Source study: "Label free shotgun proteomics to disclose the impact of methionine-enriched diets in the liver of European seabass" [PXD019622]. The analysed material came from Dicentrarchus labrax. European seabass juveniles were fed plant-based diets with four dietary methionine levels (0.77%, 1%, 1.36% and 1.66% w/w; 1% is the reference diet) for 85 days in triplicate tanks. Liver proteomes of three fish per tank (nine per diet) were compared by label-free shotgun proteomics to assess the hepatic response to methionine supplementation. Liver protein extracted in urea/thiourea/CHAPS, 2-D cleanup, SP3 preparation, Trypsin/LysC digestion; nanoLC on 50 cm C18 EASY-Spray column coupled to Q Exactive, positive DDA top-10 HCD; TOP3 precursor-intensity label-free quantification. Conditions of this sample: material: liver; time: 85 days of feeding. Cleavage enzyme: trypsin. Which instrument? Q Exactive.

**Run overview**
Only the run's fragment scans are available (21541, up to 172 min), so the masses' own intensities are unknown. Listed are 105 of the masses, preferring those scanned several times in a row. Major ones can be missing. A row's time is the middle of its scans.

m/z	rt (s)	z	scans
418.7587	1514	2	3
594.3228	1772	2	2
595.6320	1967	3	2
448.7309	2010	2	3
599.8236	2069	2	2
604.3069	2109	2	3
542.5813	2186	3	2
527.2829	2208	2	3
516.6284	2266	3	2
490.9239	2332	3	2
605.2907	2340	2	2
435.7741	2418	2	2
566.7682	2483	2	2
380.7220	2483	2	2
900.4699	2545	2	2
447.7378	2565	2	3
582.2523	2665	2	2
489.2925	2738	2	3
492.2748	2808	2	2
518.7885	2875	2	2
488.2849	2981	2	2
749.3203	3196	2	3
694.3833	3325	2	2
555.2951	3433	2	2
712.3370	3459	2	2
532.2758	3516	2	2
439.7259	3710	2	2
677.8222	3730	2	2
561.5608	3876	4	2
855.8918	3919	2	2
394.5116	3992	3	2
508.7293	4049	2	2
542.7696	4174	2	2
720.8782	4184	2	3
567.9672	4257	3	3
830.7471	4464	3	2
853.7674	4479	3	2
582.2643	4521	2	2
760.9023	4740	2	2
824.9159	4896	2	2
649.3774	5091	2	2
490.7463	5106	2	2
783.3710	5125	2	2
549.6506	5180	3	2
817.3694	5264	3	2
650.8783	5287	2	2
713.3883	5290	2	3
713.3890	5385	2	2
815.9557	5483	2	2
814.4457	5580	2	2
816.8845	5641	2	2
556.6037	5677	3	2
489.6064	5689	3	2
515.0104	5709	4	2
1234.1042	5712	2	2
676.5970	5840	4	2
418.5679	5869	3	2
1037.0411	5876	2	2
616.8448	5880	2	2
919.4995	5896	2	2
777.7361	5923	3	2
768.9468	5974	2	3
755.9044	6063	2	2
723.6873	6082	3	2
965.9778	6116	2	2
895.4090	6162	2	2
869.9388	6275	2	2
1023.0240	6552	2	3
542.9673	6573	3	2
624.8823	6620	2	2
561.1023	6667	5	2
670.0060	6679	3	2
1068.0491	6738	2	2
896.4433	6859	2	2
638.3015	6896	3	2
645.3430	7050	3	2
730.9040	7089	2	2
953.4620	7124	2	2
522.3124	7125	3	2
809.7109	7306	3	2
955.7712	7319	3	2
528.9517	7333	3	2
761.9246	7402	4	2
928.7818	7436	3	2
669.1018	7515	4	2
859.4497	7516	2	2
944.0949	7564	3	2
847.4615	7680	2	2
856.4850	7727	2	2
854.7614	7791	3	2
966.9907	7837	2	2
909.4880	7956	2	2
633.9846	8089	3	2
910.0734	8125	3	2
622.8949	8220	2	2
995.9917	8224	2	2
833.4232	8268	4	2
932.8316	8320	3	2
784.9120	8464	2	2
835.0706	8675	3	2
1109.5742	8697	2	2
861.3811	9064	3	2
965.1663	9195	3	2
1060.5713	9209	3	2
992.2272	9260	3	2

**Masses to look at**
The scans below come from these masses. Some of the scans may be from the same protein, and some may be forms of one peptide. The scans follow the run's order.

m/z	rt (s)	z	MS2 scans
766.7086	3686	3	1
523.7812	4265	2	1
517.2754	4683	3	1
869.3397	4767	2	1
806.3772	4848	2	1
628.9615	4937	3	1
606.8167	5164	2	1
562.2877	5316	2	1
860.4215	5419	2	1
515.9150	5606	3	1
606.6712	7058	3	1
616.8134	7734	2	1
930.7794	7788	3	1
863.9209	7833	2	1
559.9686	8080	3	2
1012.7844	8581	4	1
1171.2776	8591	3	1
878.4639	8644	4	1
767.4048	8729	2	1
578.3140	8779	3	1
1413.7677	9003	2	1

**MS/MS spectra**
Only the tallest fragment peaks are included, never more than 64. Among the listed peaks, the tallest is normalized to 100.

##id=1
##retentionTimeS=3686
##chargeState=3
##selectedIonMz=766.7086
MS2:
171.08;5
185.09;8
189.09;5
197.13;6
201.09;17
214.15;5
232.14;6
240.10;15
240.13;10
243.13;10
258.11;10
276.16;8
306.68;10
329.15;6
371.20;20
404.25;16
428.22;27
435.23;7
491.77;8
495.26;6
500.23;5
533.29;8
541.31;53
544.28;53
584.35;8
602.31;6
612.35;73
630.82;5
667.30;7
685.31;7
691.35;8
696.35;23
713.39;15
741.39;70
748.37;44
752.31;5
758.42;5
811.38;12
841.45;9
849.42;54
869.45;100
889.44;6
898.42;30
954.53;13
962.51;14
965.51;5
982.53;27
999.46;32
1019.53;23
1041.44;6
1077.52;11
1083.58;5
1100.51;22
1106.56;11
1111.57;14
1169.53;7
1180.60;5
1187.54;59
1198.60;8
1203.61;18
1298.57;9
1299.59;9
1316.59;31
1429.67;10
Possible sequences:
1) RAAEIAEQLESTTSDYEKEK (confidence 0.99)
Peak labels: [(276.16, "y2"), (404.25, "y3"), (533.29, "y4"), (696.35, "y5"), (811.38, "y6"), (898.42, "y7"), (999.46, "y8"), (500.23, "y8(2+)"), (1100.51, "y9"), (1187.54, "y10"), (1316.59, "y11"), (1429.67, "y12"), (428.22, "b4"), (541.31, "b5"), (612.35, "b6"), (306.68, "b6(2+)"), (741.39, "b7"), (371.20, "b7(2+)"), (869.45, "b8"), (435.23, "b8(2+)"), (982.53, "b9"), (491.77, "b9(2+)"), (1111.57, "b10"), (1198.60, "b11"), (1169.53, "y10-18"), (1298.57, "y11-18"), (965.51, "b9-17"), (1180.60, "b11-18"), (584.35, "a6"), (713.39, "a7"), (841.45, "a8"), (954.53, "a9"), (1083.58, "a10"), (171.08, "ST-18 internal"), (189.09, "ST internal"), (201.09, "AE internal"), (240.10, "EQ-18 internal"), (243.13, "EI internal"), (258.11, "EQ internal"), (329.15, "AEQ internal"), (1299.59, "y11-18 M+1")]

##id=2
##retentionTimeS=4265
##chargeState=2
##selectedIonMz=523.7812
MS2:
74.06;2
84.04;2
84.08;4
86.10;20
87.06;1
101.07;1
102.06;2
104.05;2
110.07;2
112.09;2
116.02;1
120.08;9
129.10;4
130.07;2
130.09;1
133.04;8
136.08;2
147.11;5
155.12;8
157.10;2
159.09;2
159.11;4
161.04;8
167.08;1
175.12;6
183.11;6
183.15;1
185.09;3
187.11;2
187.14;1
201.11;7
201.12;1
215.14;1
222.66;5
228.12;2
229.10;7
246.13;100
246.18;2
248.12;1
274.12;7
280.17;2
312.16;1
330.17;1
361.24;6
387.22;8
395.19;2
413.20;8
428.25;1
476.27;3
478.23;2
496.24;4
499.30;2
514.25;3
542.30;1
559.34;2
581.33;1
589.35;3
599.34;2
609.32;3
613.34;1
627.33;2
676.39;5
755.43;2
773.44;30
Possible sequences:
1) C(cam)IPSLDTLK (confidence 0.99)
Peak labels: [(147.11, "y1"), (361.24, "y3"), (476.27, "y4"), (589.35, "y5"), (676.39, "y6"), (773.44, "y7"), (387.22, "y7(2+)"), (274.12, "b2"), (129.10, "y1-18"), (130.09, "y1-17"), (755.43, "y7-18"), (133.04, "a1"), (246.13, "a2"), (157.10, "PS-28 internal"), (167.08, "PS-18 internal"), (183.11, "SL-18 internal"), (185.09, "PS internal"), (187.14, "TL-28 internal"), (201.12, "SL internal"), (215.14, "TL internal"), (312.16, "LDT-18 internal"), (330.17, "LDT internal"), (413.20, "PSLD internal"), (514.25, "PSLDT internal"), (627.33, "PSLDTL internal"), (74.06, "imm(T)"), (84.08, "imm(K-17)"), (86.10, "imm(L/I)")]

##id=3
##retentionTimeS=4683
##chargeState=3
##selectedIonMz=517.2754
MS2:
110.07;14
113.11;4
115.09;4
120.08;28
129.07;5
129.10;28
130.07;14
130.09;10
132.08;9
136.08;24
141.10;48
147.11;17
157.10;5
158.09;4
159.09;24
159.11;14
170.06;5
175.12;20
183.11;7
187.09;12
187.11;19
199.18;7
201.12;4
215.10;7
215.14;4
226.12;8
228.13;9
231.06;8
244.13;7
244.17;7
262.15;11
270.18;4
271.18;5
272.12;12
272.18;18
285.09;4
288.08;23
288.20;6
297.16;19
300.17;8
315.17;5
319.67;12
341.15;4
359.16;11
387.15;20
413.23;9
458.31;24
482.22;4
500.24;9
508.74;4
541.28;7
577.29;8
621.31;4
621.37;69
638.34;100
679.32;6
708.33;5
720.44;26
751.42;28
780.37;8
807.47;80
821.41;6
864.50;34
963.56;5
Possible sequences:
1) LWDDGVILPQHTR (confidence 0.99)
Peak labels: [(175.12, "y1"), (413.23, "y3"), (541.28, "y4"), (638.34, "y5"), (319.67, "y5(2+)"), (751.42, "y6"), (864.50, "y7"), (963.56, "y8"), (300.17, "b2"), (158.09, "y1-17"), (621.31, "y5-17"), (272.18, "a2"), (270.18, "GVI internal"), (272.12, "DGV internal"), (288.08, "DDG internal"), (387.15, "DDGV internal"), (110.07, "imm(H)"), (159.09, "imm(W)")]
Probable co-eluting peptide: AGVSVYGIIR [z=2] - b2 129.07, b3 228.13, y2 288.20, b4 315.17, y4 458.31, b6 577.29, y5 621.37, y6 720.44, y7 807.47

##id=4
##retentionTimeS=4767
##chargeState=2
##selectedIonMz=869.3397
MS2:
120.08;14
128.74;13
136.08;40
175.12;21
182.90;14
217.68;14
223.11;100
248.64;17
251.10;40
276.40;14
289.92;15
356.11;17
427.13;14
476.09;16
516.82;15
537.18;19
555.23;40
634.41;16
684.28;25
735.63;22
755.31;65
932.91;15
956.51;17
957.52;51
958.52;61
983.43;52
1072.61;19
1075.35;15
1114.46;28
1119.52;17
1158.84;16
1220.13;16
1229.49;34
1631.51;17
Possible sequences:
1) SYEEDMDIAEGC(cam)YR (confidence 0.99)
Peak labels: [(175.12, "y1"), (555.23, "y4"), (684.28, "y5"), (755.31, "y6"), (983.43, "y8"), (1114.46, "y9"), (1229.49, "y10"), (251.10, "b2"), (223.11, "a2"), (537.18, "YEED internal"), (136.08, "imm(Y)")]

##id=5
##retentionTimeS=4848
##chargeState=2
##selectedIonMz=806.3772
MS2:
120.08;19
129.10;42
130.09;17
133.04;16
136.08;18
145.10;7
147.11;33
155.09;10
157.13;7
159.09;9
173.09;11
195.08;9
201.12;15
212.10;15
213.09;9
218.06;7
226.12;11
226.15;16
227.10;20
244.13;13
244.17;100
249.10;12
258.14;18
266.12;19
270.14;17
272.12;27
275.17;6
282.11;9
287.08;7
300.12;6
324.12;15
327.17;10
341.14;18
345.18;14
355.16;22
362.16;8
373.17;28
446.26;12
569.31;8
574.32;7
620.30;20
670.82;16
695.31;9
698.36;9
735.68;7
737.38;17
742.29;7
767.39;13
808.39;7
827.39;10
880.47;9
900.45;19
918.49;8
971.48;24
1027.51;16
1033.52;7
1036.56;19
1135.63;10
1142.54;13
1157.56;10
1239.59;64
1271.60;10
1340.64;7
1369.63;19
Possible sequences:
1) NPENWAYYQGLEK (confidence 0.99)
Peak labels: [(147.11, "y1"), (446.26, "y4"), (574.32, "y5"), (737.38, "y6"), (900.45, "y7"), (971.48, "y8"), (1157.56, "y9"), (1271.60, "y10"), (212.10, "b2"), (341.14, "b3"), (129.10, "y1-18"), (130.09, "y1-17"), (258.14, "y2-18"), (195.08, "b2-17"), (324.12, "b3-17"), (136.08, "imm(Y)"), (159.09, "imm(W)")]

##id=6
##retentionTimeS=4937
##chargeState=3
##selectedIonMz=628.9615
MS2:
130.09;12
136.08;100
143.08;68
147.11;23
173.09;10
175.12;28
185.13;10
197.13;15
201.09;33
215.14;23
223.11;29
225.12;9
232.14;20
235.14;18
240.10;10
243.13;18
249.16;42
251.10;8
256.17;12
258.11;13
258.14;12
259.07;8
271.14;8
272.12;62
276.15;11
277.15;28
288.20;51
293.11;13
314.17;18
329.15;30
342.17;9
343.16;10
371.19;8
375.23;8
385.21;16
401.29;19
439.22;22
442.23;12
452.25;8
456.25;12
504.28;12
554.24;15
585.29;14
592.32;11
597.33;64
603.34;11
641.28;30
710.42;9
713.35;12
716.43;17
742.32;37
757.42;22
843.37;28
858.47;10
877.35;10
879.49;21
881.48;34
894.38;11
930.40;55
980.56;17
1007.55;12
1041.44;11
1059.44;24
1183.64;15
Possible sequences:
1) AAEIAEQLESTTSDYEK (confidence 0.99)
Peak labels: [(147.11, "y1"), (276.15, "y2"), (439.22, "y3"), (554.24, "y4"), (641.28, "y5"), (742.32, "y6"), (843.37, "y7"), (930.40, "y8"), (1059.44, "y9"), (143.08, "b2"), (272.12, "b3"), (385.21, "b4"), (456.25, "b5"), (585.29, "b6"), (713.35, "b7"), (130.09, "y1-17"), (258.14, "y2-18"), (1041.44, "y9-18"), (173.09, "AE-28 internal"), (185.13, "IA internal"), (201.09, "AE internal"), (215.14, "EI-28 internal"), (225.12, "EI-18 internal"), (240.10, "EQ-18 internal"), (243.13, "EI internal"), (258.11, "EQ internal"), (293.11, "YE internal"), (314.17, "AEI internal"), (329.15, "AEQ internal"), (371.19, "EQL internal"), (442.23, "IAEQ internal"), (136.08, "imm(Y)")]

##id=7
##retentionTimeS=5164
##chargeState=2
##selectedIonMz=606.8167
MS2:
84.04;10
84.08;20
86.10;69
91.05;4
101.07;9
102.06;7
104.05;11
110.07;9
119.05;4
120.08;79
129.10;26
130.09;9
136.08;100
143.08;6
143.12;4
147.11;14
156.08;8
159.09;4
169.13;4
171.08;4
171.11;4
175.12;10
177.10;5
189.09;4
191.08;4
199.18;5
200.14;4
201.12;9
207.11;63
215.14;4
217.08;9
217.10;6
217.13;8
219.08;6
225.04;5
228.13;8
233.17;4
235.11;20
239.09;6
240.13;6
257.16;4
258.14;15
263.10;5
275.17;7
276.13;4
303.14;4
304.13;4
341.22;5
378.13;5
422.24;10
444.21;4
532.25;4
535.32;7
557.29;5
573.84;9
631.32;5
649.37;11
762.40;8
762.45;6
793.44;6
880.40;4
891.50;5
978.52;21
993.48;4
Possible sequences:
1) AYSELNLFQK (confidence 0.99)
Peak labels: [(147.11, "y1"), (275.17, "y2"), (422.24, "y3"), (535.32, "y4"), (649.37, "y5"), (762.45, "y6"), (891.50, "y7"), (978.52, "y8"), (235.11, "b2"), (129.10, "y1-18"), (130.09, "y1-17"), (257.16, "y2-18"), (258.14, "y2-17"), (217.10, "b2-18"), (304.13, "b3-18"), (207.11, "a2"), (189.09, "SE-28 internal"), (200.14, "LN-28 internal"), (217.08, "SE internal"), (228.13, "LN internal"), (276.13, "FQ internal"), (341.22, "LNL internal"), (444.21, "SELN internal"), (84.04, "imm(E-18)"), (84.08, "imm(K-17)"), (86.10, "imm(L/I)"), (101.07, "imm(Q)"), (102.06, "imm(E)"), (120.08, "imm(F)"), (136.08, "imm(Y)")]

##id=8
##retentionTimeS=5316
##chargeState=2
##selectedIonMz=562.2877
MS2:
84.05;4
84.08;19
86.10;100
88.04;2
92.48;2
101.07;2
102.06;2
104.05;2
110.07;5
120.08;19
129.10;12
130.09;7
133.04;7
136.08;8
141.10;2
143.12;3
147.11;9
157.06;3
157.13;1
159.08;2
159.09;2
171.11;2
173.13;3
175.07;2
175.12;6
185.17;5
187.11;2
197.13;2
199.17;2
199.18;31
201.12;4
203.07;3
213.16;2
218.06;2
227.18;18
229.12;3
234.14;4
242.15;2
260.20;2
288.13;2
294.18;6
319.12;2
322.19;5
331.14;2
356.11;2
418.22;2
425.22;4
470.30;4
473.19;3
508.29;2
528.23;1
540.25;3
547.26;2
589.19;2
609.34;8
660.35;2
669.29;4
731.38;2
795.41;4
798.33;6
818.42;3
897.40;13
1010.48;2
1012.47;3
Possible sequences:
1) ILVEEDMFK (confidence 0.99)
Peak labels: [(147.11, "y1"), (294.18, "y2"), (425.22, "y3"), (540.25, "y4"), (669.29, "y5"), (798.33, "y6"), (897.40, "y7"), (1010.48, "y8"), (227.18, "b2"), (129.10, "y1-18"), (130.09, "y1-17"), (199.18, "a2"), (185.17, "LV-28 internal"), (201.12, "VE-28 internal"), (213.16, "LV internal"), (229.12, "VE internal"), (473.19, "VEED internal"), (84.05, "imm(E-18)"), (84.08, "imm(K-17)"), (86.10, "imm(L/I)"), (88.04, "imm(D)"), (102.06, "imm(E)"), (104.05, "imm(M)"), (120.08, "imm(F)")]

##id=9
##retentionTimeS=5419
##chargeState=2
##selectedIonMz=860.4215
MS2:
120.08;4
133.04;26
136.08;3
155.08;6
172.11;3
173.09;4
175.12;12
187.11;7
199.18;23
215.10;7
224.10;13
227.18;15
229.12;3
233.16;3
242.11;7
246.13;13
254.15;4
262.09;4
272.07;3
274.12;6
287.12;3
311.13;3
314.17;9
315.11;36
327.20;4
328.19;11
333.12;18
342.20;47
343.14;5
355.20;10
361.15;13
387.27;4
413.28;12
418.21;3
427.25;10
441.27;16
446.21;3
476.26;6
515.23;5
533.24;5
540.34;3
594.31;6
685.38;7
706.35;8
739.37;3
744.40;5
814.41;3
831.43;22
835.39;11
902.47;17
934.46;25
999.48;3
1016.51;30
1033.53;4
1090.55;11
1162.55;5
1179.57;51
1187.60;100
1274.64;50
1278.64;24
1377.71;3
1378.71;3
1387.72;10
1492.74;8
Possible sequences:
1) ATC(cam)ISPGVVETEFGPR (confidence 0.99)
Peak labels: [(175.12, "y1"), (476.26, "y4"), (706.35, "y6"), (835.39, "y7"), (934.46, "y8"), (1033.53, "y9"), (1090.55, "y10"), (1187.60, "y11"), (594.31, "y11(2+)"), (1274.64, "y12"), (1387.72, "y13"), (173.09, "b2"), (333.12, "b3"), (446.21, "b4"), (533.24, "b5"), (1016.51, "y9-17"), (155.08, "b2-18"), (315.11, "b3-18"), (515.23, "b5-18"), (418.21, "a4"), (224.10, "SPG-18 internal"), (229.12, "VE internal"), (242.11, "SPG internal"), (246.13, "C(cam)I-28 internal"), (254.15, "PGV internal"), (262.09, "TC(cam) internal"), (274.12, "C(cam)I internal"), (328.19, "VVE internal"), (343.14, "C(cam)IS-18 internal"), (355.20, "ISPG internal"), (361.15, "C(cam)IS internal"), (120.08, "imm(F)"), (133.04, "imm(C(cam))")]

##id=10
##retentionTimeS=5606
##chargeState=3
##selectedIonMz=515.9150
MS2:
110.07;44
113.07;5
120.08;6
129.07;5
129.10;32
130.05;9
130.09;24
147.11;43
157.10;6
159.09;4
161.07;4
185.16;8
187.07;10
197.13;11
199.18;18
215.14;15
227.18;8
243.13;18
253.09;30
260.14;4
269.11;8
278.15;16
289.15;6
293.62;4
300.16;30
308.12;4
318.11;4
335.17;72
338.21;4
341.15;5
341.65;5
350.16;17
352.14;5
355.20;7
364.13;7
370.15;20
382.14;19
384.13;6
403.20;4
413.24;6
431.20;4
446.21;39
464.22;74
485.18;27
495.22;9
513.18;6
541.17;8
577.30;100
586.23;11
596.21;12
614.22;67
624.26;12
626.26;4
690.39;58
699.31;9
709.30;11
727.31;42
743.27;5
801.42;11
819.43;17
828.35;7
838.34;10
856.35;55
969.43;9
Possible sequences:
1) TMHDELEIIEGMK (confidence 0.99)
Peak labels: [(147.11, "y1"), (278.15, "y2"), (335.17, "y3"), (464.22, "y4"), (577.30, "y5"), (289.15, "y5(2+)"), (690.39, "y6"), (819.43, "y7"), (370.15, "b3"), (485.18, "b4"), (614.22, "b5"), (727.31, "b6"), (856.35, "b7"), (969.43, "b8"), (129.10, "y1-18"), (130.09, "y1-17"), (260.14, "y2-18"), (446.21, "y4-18"), (801.42, "y7-18"), (352.14, "b3-18"), (596.21, "b5-18"), (709.30, "b6-18"), (838.34, "b7-18"), (586.23, "a5"), (699.31, "a6"), (828.35, "a7"), (187.07, "EG internal"), (199.18, "II-28 internal"), (215.14, "EL-28 internal"), (227.18, "II internal"), (243.13, "EL internal"), (253.09, "HD internal"), (269.11, "MH internal"), (300.16, "IEG internal"), (318.11, "EGM internal"), (364.13, "HDE-18 internal"), (382.14, "HDE internal"), (384.13, "MHD internal"), (413.24, "IIEG internal"), (431.20, "IEGM internal"), (495.22, "HDEL internal"), (513.18, "MHDE internal"), (110.07, "imm(H)")]

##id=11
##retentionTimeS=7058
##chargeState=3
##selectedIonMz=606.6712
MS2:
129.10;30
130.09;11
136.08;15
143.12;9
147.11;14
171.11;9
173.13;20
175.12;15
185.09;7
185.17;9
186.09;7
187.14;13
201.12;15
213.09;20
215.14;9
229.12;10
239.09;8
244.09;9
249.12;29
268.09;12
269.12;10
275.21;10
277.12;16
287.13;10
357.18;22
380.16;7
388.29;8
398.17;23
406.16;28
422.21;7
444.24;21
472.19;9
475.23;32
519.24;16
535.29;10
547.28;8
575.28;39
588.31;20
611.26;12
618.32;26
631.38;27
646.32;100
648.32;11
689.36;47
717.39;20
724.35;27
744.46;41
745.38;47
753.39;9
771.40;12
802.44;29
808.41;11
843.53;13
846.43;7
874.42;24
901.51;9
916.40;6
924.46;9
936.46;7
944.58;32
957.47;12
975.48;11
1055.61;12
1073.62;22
Possible sequences:
1) RGVMMAVETVINELKK (confidence 0.99)
Peak labels: [(147.11, "y1"), (275.21, "y2"), (388.29, "y3"), (631.38, "y5"), (744.46, "y6"), (843.53, "y7"), (944.58, "y8"), (1073.62, "y9"), (444.24, "b4"), (575.28, "b5"), (646.32, "b6"), (745.38, "b7"), (874.42, "b8"), (975.48, "b9"), (129.10, "y1-18"), (130.09, "y1-17"), (1055.61, "y9-18"), (957.47, "b9-18"), (547.28, "a5"), (618.32, "a6"), (717.39, "a7"), (846.43, "a8"), (357.18, "INE internal")]

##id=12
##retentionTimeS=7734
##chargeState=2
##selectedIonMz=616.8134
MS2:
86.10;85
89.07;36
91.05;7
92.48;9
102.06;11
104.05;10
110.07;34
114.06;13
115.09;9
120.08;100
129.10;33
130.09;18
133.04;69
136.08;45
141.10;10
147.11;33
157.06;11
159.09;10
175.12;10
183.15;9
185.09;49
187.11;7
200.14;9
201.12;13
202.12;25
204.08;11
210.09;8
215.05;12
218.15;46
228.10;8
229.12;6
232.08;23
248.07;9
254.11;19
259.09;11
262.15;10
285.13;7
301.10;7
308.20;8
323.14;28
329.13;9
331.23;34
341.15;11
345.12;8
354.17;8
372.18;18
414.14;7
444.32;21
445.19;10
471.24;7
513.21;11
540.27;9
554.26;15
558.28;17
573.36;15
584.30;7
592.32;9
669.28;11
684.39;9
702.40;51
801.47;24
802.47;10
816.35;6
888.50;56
Possible sequences:
1) (ac)-AAC(cam)SVEELLAK (confidence 0.99)
Peak labels: [(147.11, "y1"), (218.15, "y2"), (331.23, "y3"), (444.32, "y4"), (573.36, "y5"), (702.40, "y6"), (801.47, "y7"), (888.50, "y8"), (114.06, "b1"), (185.09, "b2"), (345.12, "b3"), (129.10, "y1-18"), (130.09, "y1-17"), (200.14, "y2-18"), (201.12, "y2-17"), (684.39, "y6-18"), (414.14, "b4-18"), (513.21, "b5-18"), (354.17, "EEL-18 internal"), (372.18, "EEL internal"), (445.19, "SVEE internal"), (471.24, "VEEL internal"), (86.10, "imm(L/I)"), (102.06, "imm(E)"), (133.04, "imm(C(cam))")]

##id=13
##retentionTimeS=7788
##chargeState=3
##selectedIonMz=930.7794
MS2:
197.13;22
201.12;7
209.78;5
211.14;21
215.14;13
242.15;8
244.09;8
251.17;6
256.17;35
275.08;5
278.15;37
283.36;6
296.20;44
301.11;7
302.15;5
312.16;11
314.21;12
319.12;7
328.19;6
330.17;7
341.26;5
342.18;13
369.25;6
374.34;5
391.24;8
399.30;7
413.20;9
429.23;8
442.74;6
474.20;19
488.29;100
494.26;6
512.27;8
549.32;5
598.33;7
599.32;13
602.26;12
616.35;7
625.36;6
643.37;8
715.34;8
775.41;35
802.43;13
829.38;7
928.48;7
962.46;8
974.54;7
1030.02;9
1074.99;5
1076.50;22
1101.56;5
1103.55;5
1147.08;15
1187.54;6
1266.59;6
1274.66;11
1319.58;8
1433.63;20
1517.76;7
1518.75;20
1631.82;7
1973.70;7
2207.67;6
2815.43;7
Possible sequences:
1) LTVIDTPGFGDQINNENC(cam)WQPIMK (confidence 0.99)
Peak labels: [(278.15, "y2"), (391.24, "y3"), (488.29, "y4"), (616.35, "y5"), (802.43, "y6"), (962.46, "y7"), (1076.50, "y8"), (1319.58, "y10"), (1433.63, "y11"), (215.14, "b2"), (314.21, "b3"), (643.37, "b6"), (599.32, "y5-17"), (1187.54, "y9-18"), (829.38, "y13-17(2+)"), (197.13, "b2-18"), (296.20, "b3-18"), (625.36, "b6-18"), (201.12, "TV internal"), (211.14, "PI internal"), (242.15, "QI internal"), (244.09, "DQ internal"), (275.08, "NC(cam) internal"), (301.11, "GDQ internal"), (302.15, "PGF internal"), (312.16, "IDT-18 internal"), (328.19, "VID internal"), (330.17, "IDT internal"), (342.18, "PIM internal"), (429.23, "TVID internal"), (474.20, "PGFGD internal"), (602.26, "PGFGDQ internal")]

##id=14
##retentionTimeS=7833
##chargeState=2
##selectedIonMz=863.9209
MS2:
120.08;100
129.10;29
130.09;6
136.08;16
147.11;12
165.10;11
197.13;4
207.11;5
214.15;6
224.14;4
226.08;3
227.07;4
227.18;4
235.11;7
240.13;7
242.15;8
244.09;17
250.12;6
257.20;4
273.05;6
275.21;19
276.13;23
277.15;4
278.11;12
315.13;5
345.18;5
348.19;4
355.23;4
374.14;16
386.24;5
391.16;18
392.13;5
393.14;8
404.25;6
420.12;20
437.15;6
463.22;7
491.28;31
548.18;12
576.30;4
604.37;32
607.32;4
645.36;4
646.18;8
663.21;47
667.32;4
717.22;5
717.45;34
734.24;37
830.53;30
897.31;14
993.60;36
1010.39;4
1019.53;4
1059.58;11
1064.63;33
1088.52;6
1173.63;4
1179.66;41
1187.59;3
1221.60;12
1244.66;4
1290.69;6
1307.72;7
Possible sequences:
1) C(pyrocam)EFQDAYLLLSEKK (confidence 0.75)
Peak labels: [(147.11, "y1"), (275.21, "y2"), (404.25, "y3"), (491.28, "y4"), (604.37, "y5"), (717.45, "y6"), (830.53, "y7"), (993.60, "y8"), (1064.63, "y9"), (1179.66, "y10"), (1307.72, "y11"), (273.05, "b2"), (420.12, "b3"), (548.18, "b4"), (663.21, "b5"), (734.24, "b6"), (897.31, "b7"), (1010.39, "b8"), (129.10, "y1-18"), (130.09, "y1-17"), (257.20, "y2-18"), (386.24, "y3-18"), (1290.69, "y11-17"), (645.36, "y11-18(2+)"), (646.18, "b5-17"), (717.22, "b6-17"), (392.13, "a3"), (207.11, "AY-28 internal"), (227.18, "LL internal"), (235.11, "AY internal"), (244.09, "QD internal"), (276.13, "FQ internal"), (277.15, "YL internal"), (315.13, "QDA internal"), (345.18, "SEK internal"), (348.19, "AYL internal"), (391.16, "FQD internal"), (463.22, "DAYL internal"), (120.08, "imm(F)"), (136.08, "imm(Y)")]

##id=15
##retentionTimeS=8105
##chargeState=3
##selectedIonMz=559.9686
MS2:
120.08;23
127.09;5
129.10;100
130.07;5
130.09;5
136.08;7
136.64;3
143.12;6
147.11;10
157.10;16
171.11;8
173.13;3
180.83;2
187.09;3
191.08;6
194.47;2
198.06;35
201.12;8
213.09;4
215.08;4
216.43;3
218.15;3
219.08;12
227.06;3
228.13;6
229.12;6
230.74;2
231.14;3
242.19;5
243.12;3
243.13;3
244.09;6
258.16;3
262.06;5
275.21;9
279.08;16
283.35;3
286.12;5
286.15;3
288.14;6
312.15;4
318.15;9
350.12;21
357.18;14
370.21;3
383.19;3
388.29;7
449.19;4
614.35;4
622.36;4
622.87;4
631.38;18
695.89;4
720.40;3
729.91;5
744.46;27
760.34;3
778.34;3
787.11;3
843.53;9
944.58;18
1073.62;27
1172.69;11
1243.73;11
Against scan 11, the neutral mass is about 140.11 Da lighter. Shared peaks include that scan's y1, y2, y3, y5, y6, y7, y8 and y9.
Possible sequences:
1) GVMM(ox)AVETVINELKK (confidence 0.95)
Peak labels: [(147.11, "y1"), (275.21, "y2"), (388.29, "y3"), (631.38, "y5"), (744.46, "y6"), (843.53, "y7"), (944.58, "y8"), (1073.62, "y9"), (1172.69, "y10"), (1243.73, "y11"), (622.36, "y11(2+)"), (695.89, "y12(2+)"), (157.10, "b2"), (288.14, "b3"), (130.09, "y1-17"), (614.35, "y5-17"), (129.10, "a2"), (143.12, "AV-28 internal"), (171.11, "AV internal"), (173.13, "TV-28 internal"), (191.08, "M(ox)A-28 internal"), (201.12, "TV internal"), (219.08, "M(ox)A internal"), (228.13, "IN internal"), (229.12, "VE internal"), (242.19, "LK internal"), (243.13, "EL internal"), (244.09, "NE internal"), (279.08, "MM(ox) internal"), (318.15, "M(ox)AV internal"), (350.12, "MM(ox)A internal"), (357.18, "INE internal"), (449.19, "VMM(ox)A internal"), (622.87, "y11(2+) M+1")]

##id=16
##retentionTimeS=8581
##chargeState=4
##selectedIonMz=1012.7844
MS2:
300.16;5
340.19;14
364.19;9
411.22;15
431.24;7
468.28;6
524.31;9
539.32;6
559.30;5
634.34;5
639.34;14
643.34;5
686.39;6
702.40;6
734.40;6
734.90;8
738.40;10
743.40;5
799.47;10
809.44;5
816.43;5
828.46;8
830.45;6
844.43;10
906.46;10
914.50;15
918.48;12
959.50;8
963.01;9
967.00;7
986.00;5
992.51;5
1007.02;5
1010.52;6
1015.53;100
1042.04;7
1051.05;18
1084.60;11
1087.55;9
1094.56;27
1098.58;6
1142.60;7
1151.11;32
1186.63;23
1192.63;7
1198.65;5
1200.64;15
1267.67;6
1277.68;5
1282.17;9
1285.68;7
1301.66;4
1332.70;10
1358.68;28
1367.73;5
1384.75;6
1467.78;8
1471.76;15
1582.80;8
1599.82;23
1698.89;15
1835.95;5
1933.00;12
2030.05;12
Possible sequences:
1) FKPLEAIDVANSVTYVLSAPPHVQIGDVQMRPVEQLS (confidence 0.99)
Peak labels: [(828.46, "y7"), (959.50, "y8"), (1087.55, "y9"), (1186.63, "y10"), (1301.66, "y11"), (1358.68, "y12"), (1471.76, "y13"), (1599.82, "y14"), (1698.89, "y15"), (1835.95, "y16"), (918.48, "y16(2+)"), (1933.00, "y17"), (967.00, "y17(2+)"), (2030.05, "y18"), (1015.53, "y18(2+)"), (1051.05, "y19(2+)"), (1094.56, "y20(2+)"), (1151.11, "y21(2+)"), (1200.64, "y22(2+)"), (1282.17, "y23(2+)"), (1332.70, "y24(2+)"), (686.39, "b6"), (799.47, "b7"), (914.50, "b8"), (1084.60, "b10"), (1198.65, "b11"), (1285.68, "b12"), (643.34, "b12(2+)"), (1384.75, "b13"), (743.40, "b14(2+)"), (1582.80, "y14-17"), (1007.02, "y18-17(2+)"), (1042.04, "y19-18(2+)"), (1142.60, "y21-17(2+)"), (1267.67, "b12-18"), (634.34, "b12-18(2+)"), (1367.73, "b13-17"), (1467.78, "b14-18"), (734.40, "b14-18(2+)"), (1098.58, "b21-17(2+)"), (300.16, "AID internal"), (340.19, "PLE internal"), (364.19, "VTY internal"), (411.22, "PLEA internal"), (431.24, "PPHV internal"), (468.28, "KPLE internal"), (524.31, "PLEAI internal"), (559.30, "PPHVQ internal"), (639.34, "PLEAID internal"), (734.90, "b14-18(2+) M+1")]

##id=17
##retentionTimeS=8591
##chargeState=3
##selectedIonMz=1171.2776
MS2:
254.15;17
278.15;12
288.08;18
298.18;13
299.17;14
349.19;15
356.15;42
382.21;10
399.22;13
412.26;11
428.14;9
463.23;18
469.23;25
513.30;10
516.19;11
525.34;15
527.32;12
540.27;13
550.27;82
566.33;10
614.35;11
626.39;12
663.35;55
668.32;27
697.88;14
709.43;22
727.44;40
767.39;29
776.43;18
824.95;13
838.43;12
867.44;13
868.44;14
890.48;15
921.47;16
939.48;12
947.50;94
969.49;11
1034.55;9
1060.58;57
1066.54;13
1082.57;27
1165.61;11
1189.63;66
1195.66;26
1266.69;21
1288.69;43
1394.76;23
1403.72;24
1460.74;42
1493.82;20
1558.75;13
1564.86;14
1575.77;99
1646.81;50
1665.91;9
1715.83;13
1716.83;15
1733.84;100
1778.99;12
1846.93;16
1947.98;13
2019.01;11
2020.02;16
Possible sequences:
1) LSKPVTTPEEIAQVATISAN(deam)GDVEIGNIISNAMK (confidence 0.99)
Peak labels: [(278.15, "y2"), (349.19, "y3"), (463.23, "y4"), (550.27, "y5"), (663.35, "y6"), (776.43, "y7"), (890.48, "y8"), (947.50, "y9"), (1060.58, "y10"), (1189.63, "y11"), (1288.69, "y12"), (1403.72, "y13"), (1460.74, "y14"), (1575.77, "y15"), (1646.81, "y16"), (1733.84, "y17"), (1846.93, "y18"), (1947.98, "y19"), (2019.01, "y20"), (525.34, "b5"), (626.39, "b6"), (727.44, "b7"), (1082.57, "b10"), (1195.66, "b11"), (1266.69, "b12"), (1394.76, "b13"), (697.88, "b13(2+)"), (1493.82, "b14"), (1564.86, "b15"), (1665.91, "b16"), (1778.99, "b17"), (1558.75, "y15-17"), (1715.83, "y17-18"), (709.43, "b7-18"), (1165.61, "prec-17(3+)"), (288.08, "N(deam)GD internal"), (298.18, "PVT internal"), (299.17, "AQV internal"), (356.15, "PEE internal"), (399.22, "PVTT internal"), (412.26, "SKPV internal"), (469.23, "PEEI internal"), (540.27, "PEEIA internal"), (668.32, "PEEIAQ internal"), (1716.83, "y17-18 M+1"), (2020.02, "y20 M+1")]

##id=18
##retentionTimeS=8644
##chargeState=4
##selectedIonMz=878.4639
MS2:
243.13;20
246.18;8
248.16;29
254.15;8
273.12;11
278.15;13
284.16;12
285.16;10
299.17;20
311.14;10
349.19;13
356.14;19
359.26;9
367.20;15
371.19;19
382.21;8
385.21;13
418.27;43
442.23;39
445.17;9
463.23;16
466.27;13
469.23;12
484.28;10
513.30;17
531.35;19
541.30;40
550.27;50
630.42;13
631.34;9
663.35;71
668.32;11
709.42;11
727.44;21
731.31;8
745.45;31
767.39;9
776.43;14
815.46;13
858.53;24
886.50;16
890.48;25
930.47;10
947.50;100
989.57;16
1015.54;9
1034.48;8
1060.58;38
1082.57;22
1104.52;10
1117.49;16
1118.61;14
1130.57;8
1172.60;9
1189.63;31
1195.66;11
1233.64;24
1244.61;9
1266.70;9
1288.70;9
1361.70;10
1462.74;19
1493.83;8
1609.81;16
Relative to scan 17, the neutral mass is about 0.98 Da lighter. Shared peaks include that scan's y5, y6, y7, y8, y9, y10, y11 and y12.
Possible sequences:
1) LSKPVTTPEEIAQVATISANGDVEIGNIISNAMK (confidence 0.90)
Peak labels: [(278.15, "y2"), (349.19, "y3"), (463.23, "y4"), (550.27, "y5"), (663.35, "y6"), (776.43, "y7"), (890.48, "y8"), (947.50, "y9"), (1060.58, "y10"), (1189.63, "y11"), (1288.70, "y12"), (727.44, "b7"), (1082.57, "b10"), (1195.66, "b11"), (1266.70, "b12"), (1493.83, "b14"), (930.47, "y9-17"), (1172.60, "y11-17"), (709.42, "b7-18"), (243.13, "EI internal"), (273.12, "SAN internal"), (285.16, "IGN internal"), (299.17, "AQV internal"), (356.14, "PEE internal"), (442.23, "EIAQ internal"), (469.23, "PEEI internal"), (668.32, "PEEIAQ internal")]

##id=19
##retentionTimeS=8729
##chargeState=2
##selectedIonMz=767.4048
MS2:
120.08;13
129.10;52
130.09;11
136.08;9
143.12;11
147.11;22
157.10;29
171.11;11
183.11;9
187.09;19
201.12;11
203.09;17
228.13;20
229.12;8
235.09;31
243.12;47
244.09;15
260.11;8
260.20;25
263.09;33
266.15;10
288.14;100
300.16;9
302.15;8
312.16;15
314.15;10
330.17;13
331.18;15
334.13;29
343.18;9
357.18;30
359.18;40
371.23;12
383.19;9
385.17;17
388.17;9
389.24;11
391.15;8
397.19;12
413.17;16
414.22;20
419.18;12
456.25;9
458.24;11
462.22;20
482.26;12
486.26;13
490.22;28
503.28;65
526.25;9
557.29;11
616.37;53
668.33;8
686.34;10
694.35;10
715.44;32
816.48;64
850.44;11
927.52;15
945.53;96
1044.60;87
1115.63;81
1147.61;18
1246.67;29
Relative to scan 15, this peptide measures about 144.09 Da lighter. Shared peaks include that scan's b2, b3 and y1.
Possible sequences:
1) GVMMAVETVINELK (confidence 0.99)
Peak labels: [(147.11, "y1"), (260.20, "y2"), (389.24, "y3"), (503.28, "y4"), (616.37, "y5"), (715.44, "y6"), (816.48, "y7"), (945.53, "y8"), (1044.60, "y9"), (1115.63, "y10"), (1246.67, "y11"), (157.10, "b2"), (288.14, "b3"), (419.18, "b4"), (490.22, "b5"), (130.09, "y1-17"), (371.23, "y3-18"), (486.26, "y4-17"), (927.52, "y8-18"), (129.10, "a2"), (462.22, "a5"), (143.12, "AV-28 internal"), (171.11, "AV internal"), (183.11, "TV-18 internal"), (201.12, "TV internal"), (203.09, "MA internal"), (228.13, "IN internal"), (229.12, "VE internal"), (235.09, "MM-28 internal"), (244.09, "NE internal"), (263.09, "MM internal"), (300.16, "AVE internal"), (302.15, "MAV internal"), (312.16, "VET-18 internal"), (330.17, "VET internal"), (334.13, "MMA internal"), (357.18, "INE internal"), (456.25, "VINE internal")]

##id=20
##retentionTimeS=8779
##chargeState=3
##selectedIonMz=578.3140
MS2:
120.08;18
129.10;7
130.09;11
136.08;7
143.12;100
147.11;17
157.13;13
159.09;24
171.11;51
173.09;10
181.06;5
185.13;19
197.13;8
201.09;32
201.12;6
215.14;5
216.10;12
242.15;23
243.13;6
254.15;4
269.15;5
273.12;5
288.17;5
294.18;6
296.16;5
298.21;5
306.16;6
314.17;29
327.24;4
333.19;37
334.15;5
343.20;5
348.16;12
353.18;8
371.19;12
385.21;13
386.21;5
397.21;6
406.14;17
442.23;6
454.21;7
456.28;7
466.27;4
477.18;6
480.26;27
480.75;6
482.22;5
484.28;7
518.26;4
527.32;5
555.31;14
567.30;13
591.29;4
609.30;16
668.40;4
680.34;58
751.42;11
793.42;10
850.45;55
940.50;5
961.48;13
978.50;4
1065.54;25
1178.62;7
Possible sequences:
1) GLAELALSQGIAEFWK (confidence 0.99)
Peak labels: [(147.11, "y1"), (333.19, "y2"), (480.26, "y3"), (609.30, "y4"), (680.34, "y5"), (793.42, "y6"), (850.45, "y7"), (978.50, "y8"), (1065.54, "y9"), (1178.62, "y10"), (171.11, "b2"), (242.15, "b3"), (371.19, "b4"), (484.28, "b5"), (555.31, "b6"), (668.40, "b7"), (940.50, "b10"), (129.10, "y1-18"), (130.09, "y1-17"), (591.29, "y4-18"), (961.48, "y8-17"), (480.75, "y8-18(2+)"), (353.18, "b4-18"), (466.27, "b5-18"), (143.12, "a2"), (343.20, "a4"), (456.28, "a5"), (527.32, "a6"), (157.13, "LA-28 internal"), (173.09, "AE-28 internal"), (185.13, "LA internal"), (201.09, "AE internal"), (201.12, "LS internal"), (215.14, "EL-28 internal"), (216.10, "SQ internal"), (243.13, "EL internal"), (273.12, "SQG internal"), (296.16, "LAE-18 internal"), (298.21, "LAL internal"), (306.16, "FW-28 internal"), (314.17, "LAE internal"), (334.15, "FW internal"), (348.16, "AEF internal"), (385.21, "AELA internal"), (386.21, "LSQG internal"), (120.08, "imm(F)"), (159.09, "imm(W)")]

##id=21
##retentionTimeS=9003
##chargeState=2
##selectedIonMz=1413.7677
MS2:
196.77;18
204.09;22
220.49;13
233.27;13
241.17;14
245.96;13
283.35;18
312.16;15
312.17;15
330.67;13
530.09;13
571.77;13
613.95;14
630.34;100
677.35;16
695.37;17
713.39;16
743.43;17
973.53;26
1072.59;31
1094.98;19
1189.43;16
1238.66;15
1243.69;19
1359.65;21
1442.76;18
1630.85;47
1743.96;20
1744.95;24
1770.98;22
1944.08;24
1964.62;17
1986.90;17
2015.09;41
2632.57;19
Possible sequences:
1) TALLDAAGVASLLSTAEAVVTEIPKEEK (confidence 0.90)
Peak labels: [(630.34, "y5"), (743.43, "y6"), (973.53, "y8"), (1072.59, "y9"), (1442.76, "y13"), (1630.85, "y15"), (1743.96, "y16"), (1944.08, "y18"), (2015.09, "y19"), (713.39, "b8"), (695.37, "b8-18"), (1744.95, "y16 M+1")]

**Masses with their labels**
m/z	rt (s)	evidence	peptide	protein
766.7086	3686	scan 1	RAAEIAEQLESTTSDYEKEK	hspd1
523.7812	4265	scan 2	C(cam)IPSLDTLK	hspd1
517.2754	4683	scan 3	LWDDGVILPQHTR	si:ch211-198n5.11
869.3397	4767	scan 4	SYEEDMDIAEGC(cam)YR	aqr
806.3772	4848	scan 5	NPENWAYYQGLEK	naa15a
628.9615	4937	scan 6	AAEIAEQLESTTSDYEK	hspd1
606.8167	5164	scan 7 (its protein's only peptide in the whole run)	AYSELNLFQK	Membrane insertase YidC/Oxa/ALB C-terminal domain-containing protein (A0A8C4DVY6) (rests on one peptide)
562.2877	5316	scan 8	ILVEEDMFK	lgals3a
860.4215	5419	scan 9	ATC(cam)ISPGVVETEFGPR	Dehydrogenase/reductase SDR family member 11 (A0A8C4IE19)
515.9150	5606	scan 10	TMHDELEIIEGMK	hspd1
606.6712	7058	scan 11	RGVMMAVETVINELKK	hspd1
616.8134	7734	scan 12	(ac)-AAC(cam)SVEELLAK	Ribosome biogenesis regulatory protein (A0A8C4DNX3)
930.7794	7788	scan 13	LTVIDTPGFGDQINNENC(cam)WQPIMK	Septin-type G domain-containing protein (A0A8C4DDS4)
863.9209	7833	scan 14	C(pyrocam)EFQDAYLLLSEKK (uncertain)	hspd1, if the peptide is right
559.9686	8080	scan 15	GVMM(ox)AVETVINELKK	hspd1
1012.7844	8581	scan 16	FKPLEAIDVANSVTYVLSAPPHVQIGDVQMRPVEQLS	Dehydrogenase/reductase SDR family member 11 (A0A8C4IE19)
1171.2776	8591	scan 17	LSKPVTTPEEIAQVATISAN(deam)GDVEIGNIISNAMK	hspd1
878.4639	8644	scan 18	LSKPVTTPEEIAQVATISANGDVEIGNIISNAMK	hspd1
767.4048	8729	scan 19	GVMMAVETVINELK	hspd1
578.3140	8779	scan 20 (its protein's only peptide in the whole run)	GLAELALSQGIAEFWK	ftcdnl1 (rests on one peptide)
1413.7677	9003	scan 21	TALLDAAGVASLLSTAEAVVTEIPKEEK	hspd1

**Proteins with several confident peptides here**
- Scans 1, 2, 6, 10, 11, 15, 17, 18, 19 and 21: 9 peptides of 60 kDa heat shock protein, mitochondrial (hspd1, A0A8P4KN40). These scans cover residues 142-191, 206-218, 370-389, 447-455 and 527-554 of its 579 residues. Scan 14 may belong here too.
- Scans 9 and 16: 2 peptides of Dehydrogenase/reductase SDR family member 11 (LOC127362485, A0A8C4IE19). These scans cover residues 188-203 and 219-255 of its 255 residues.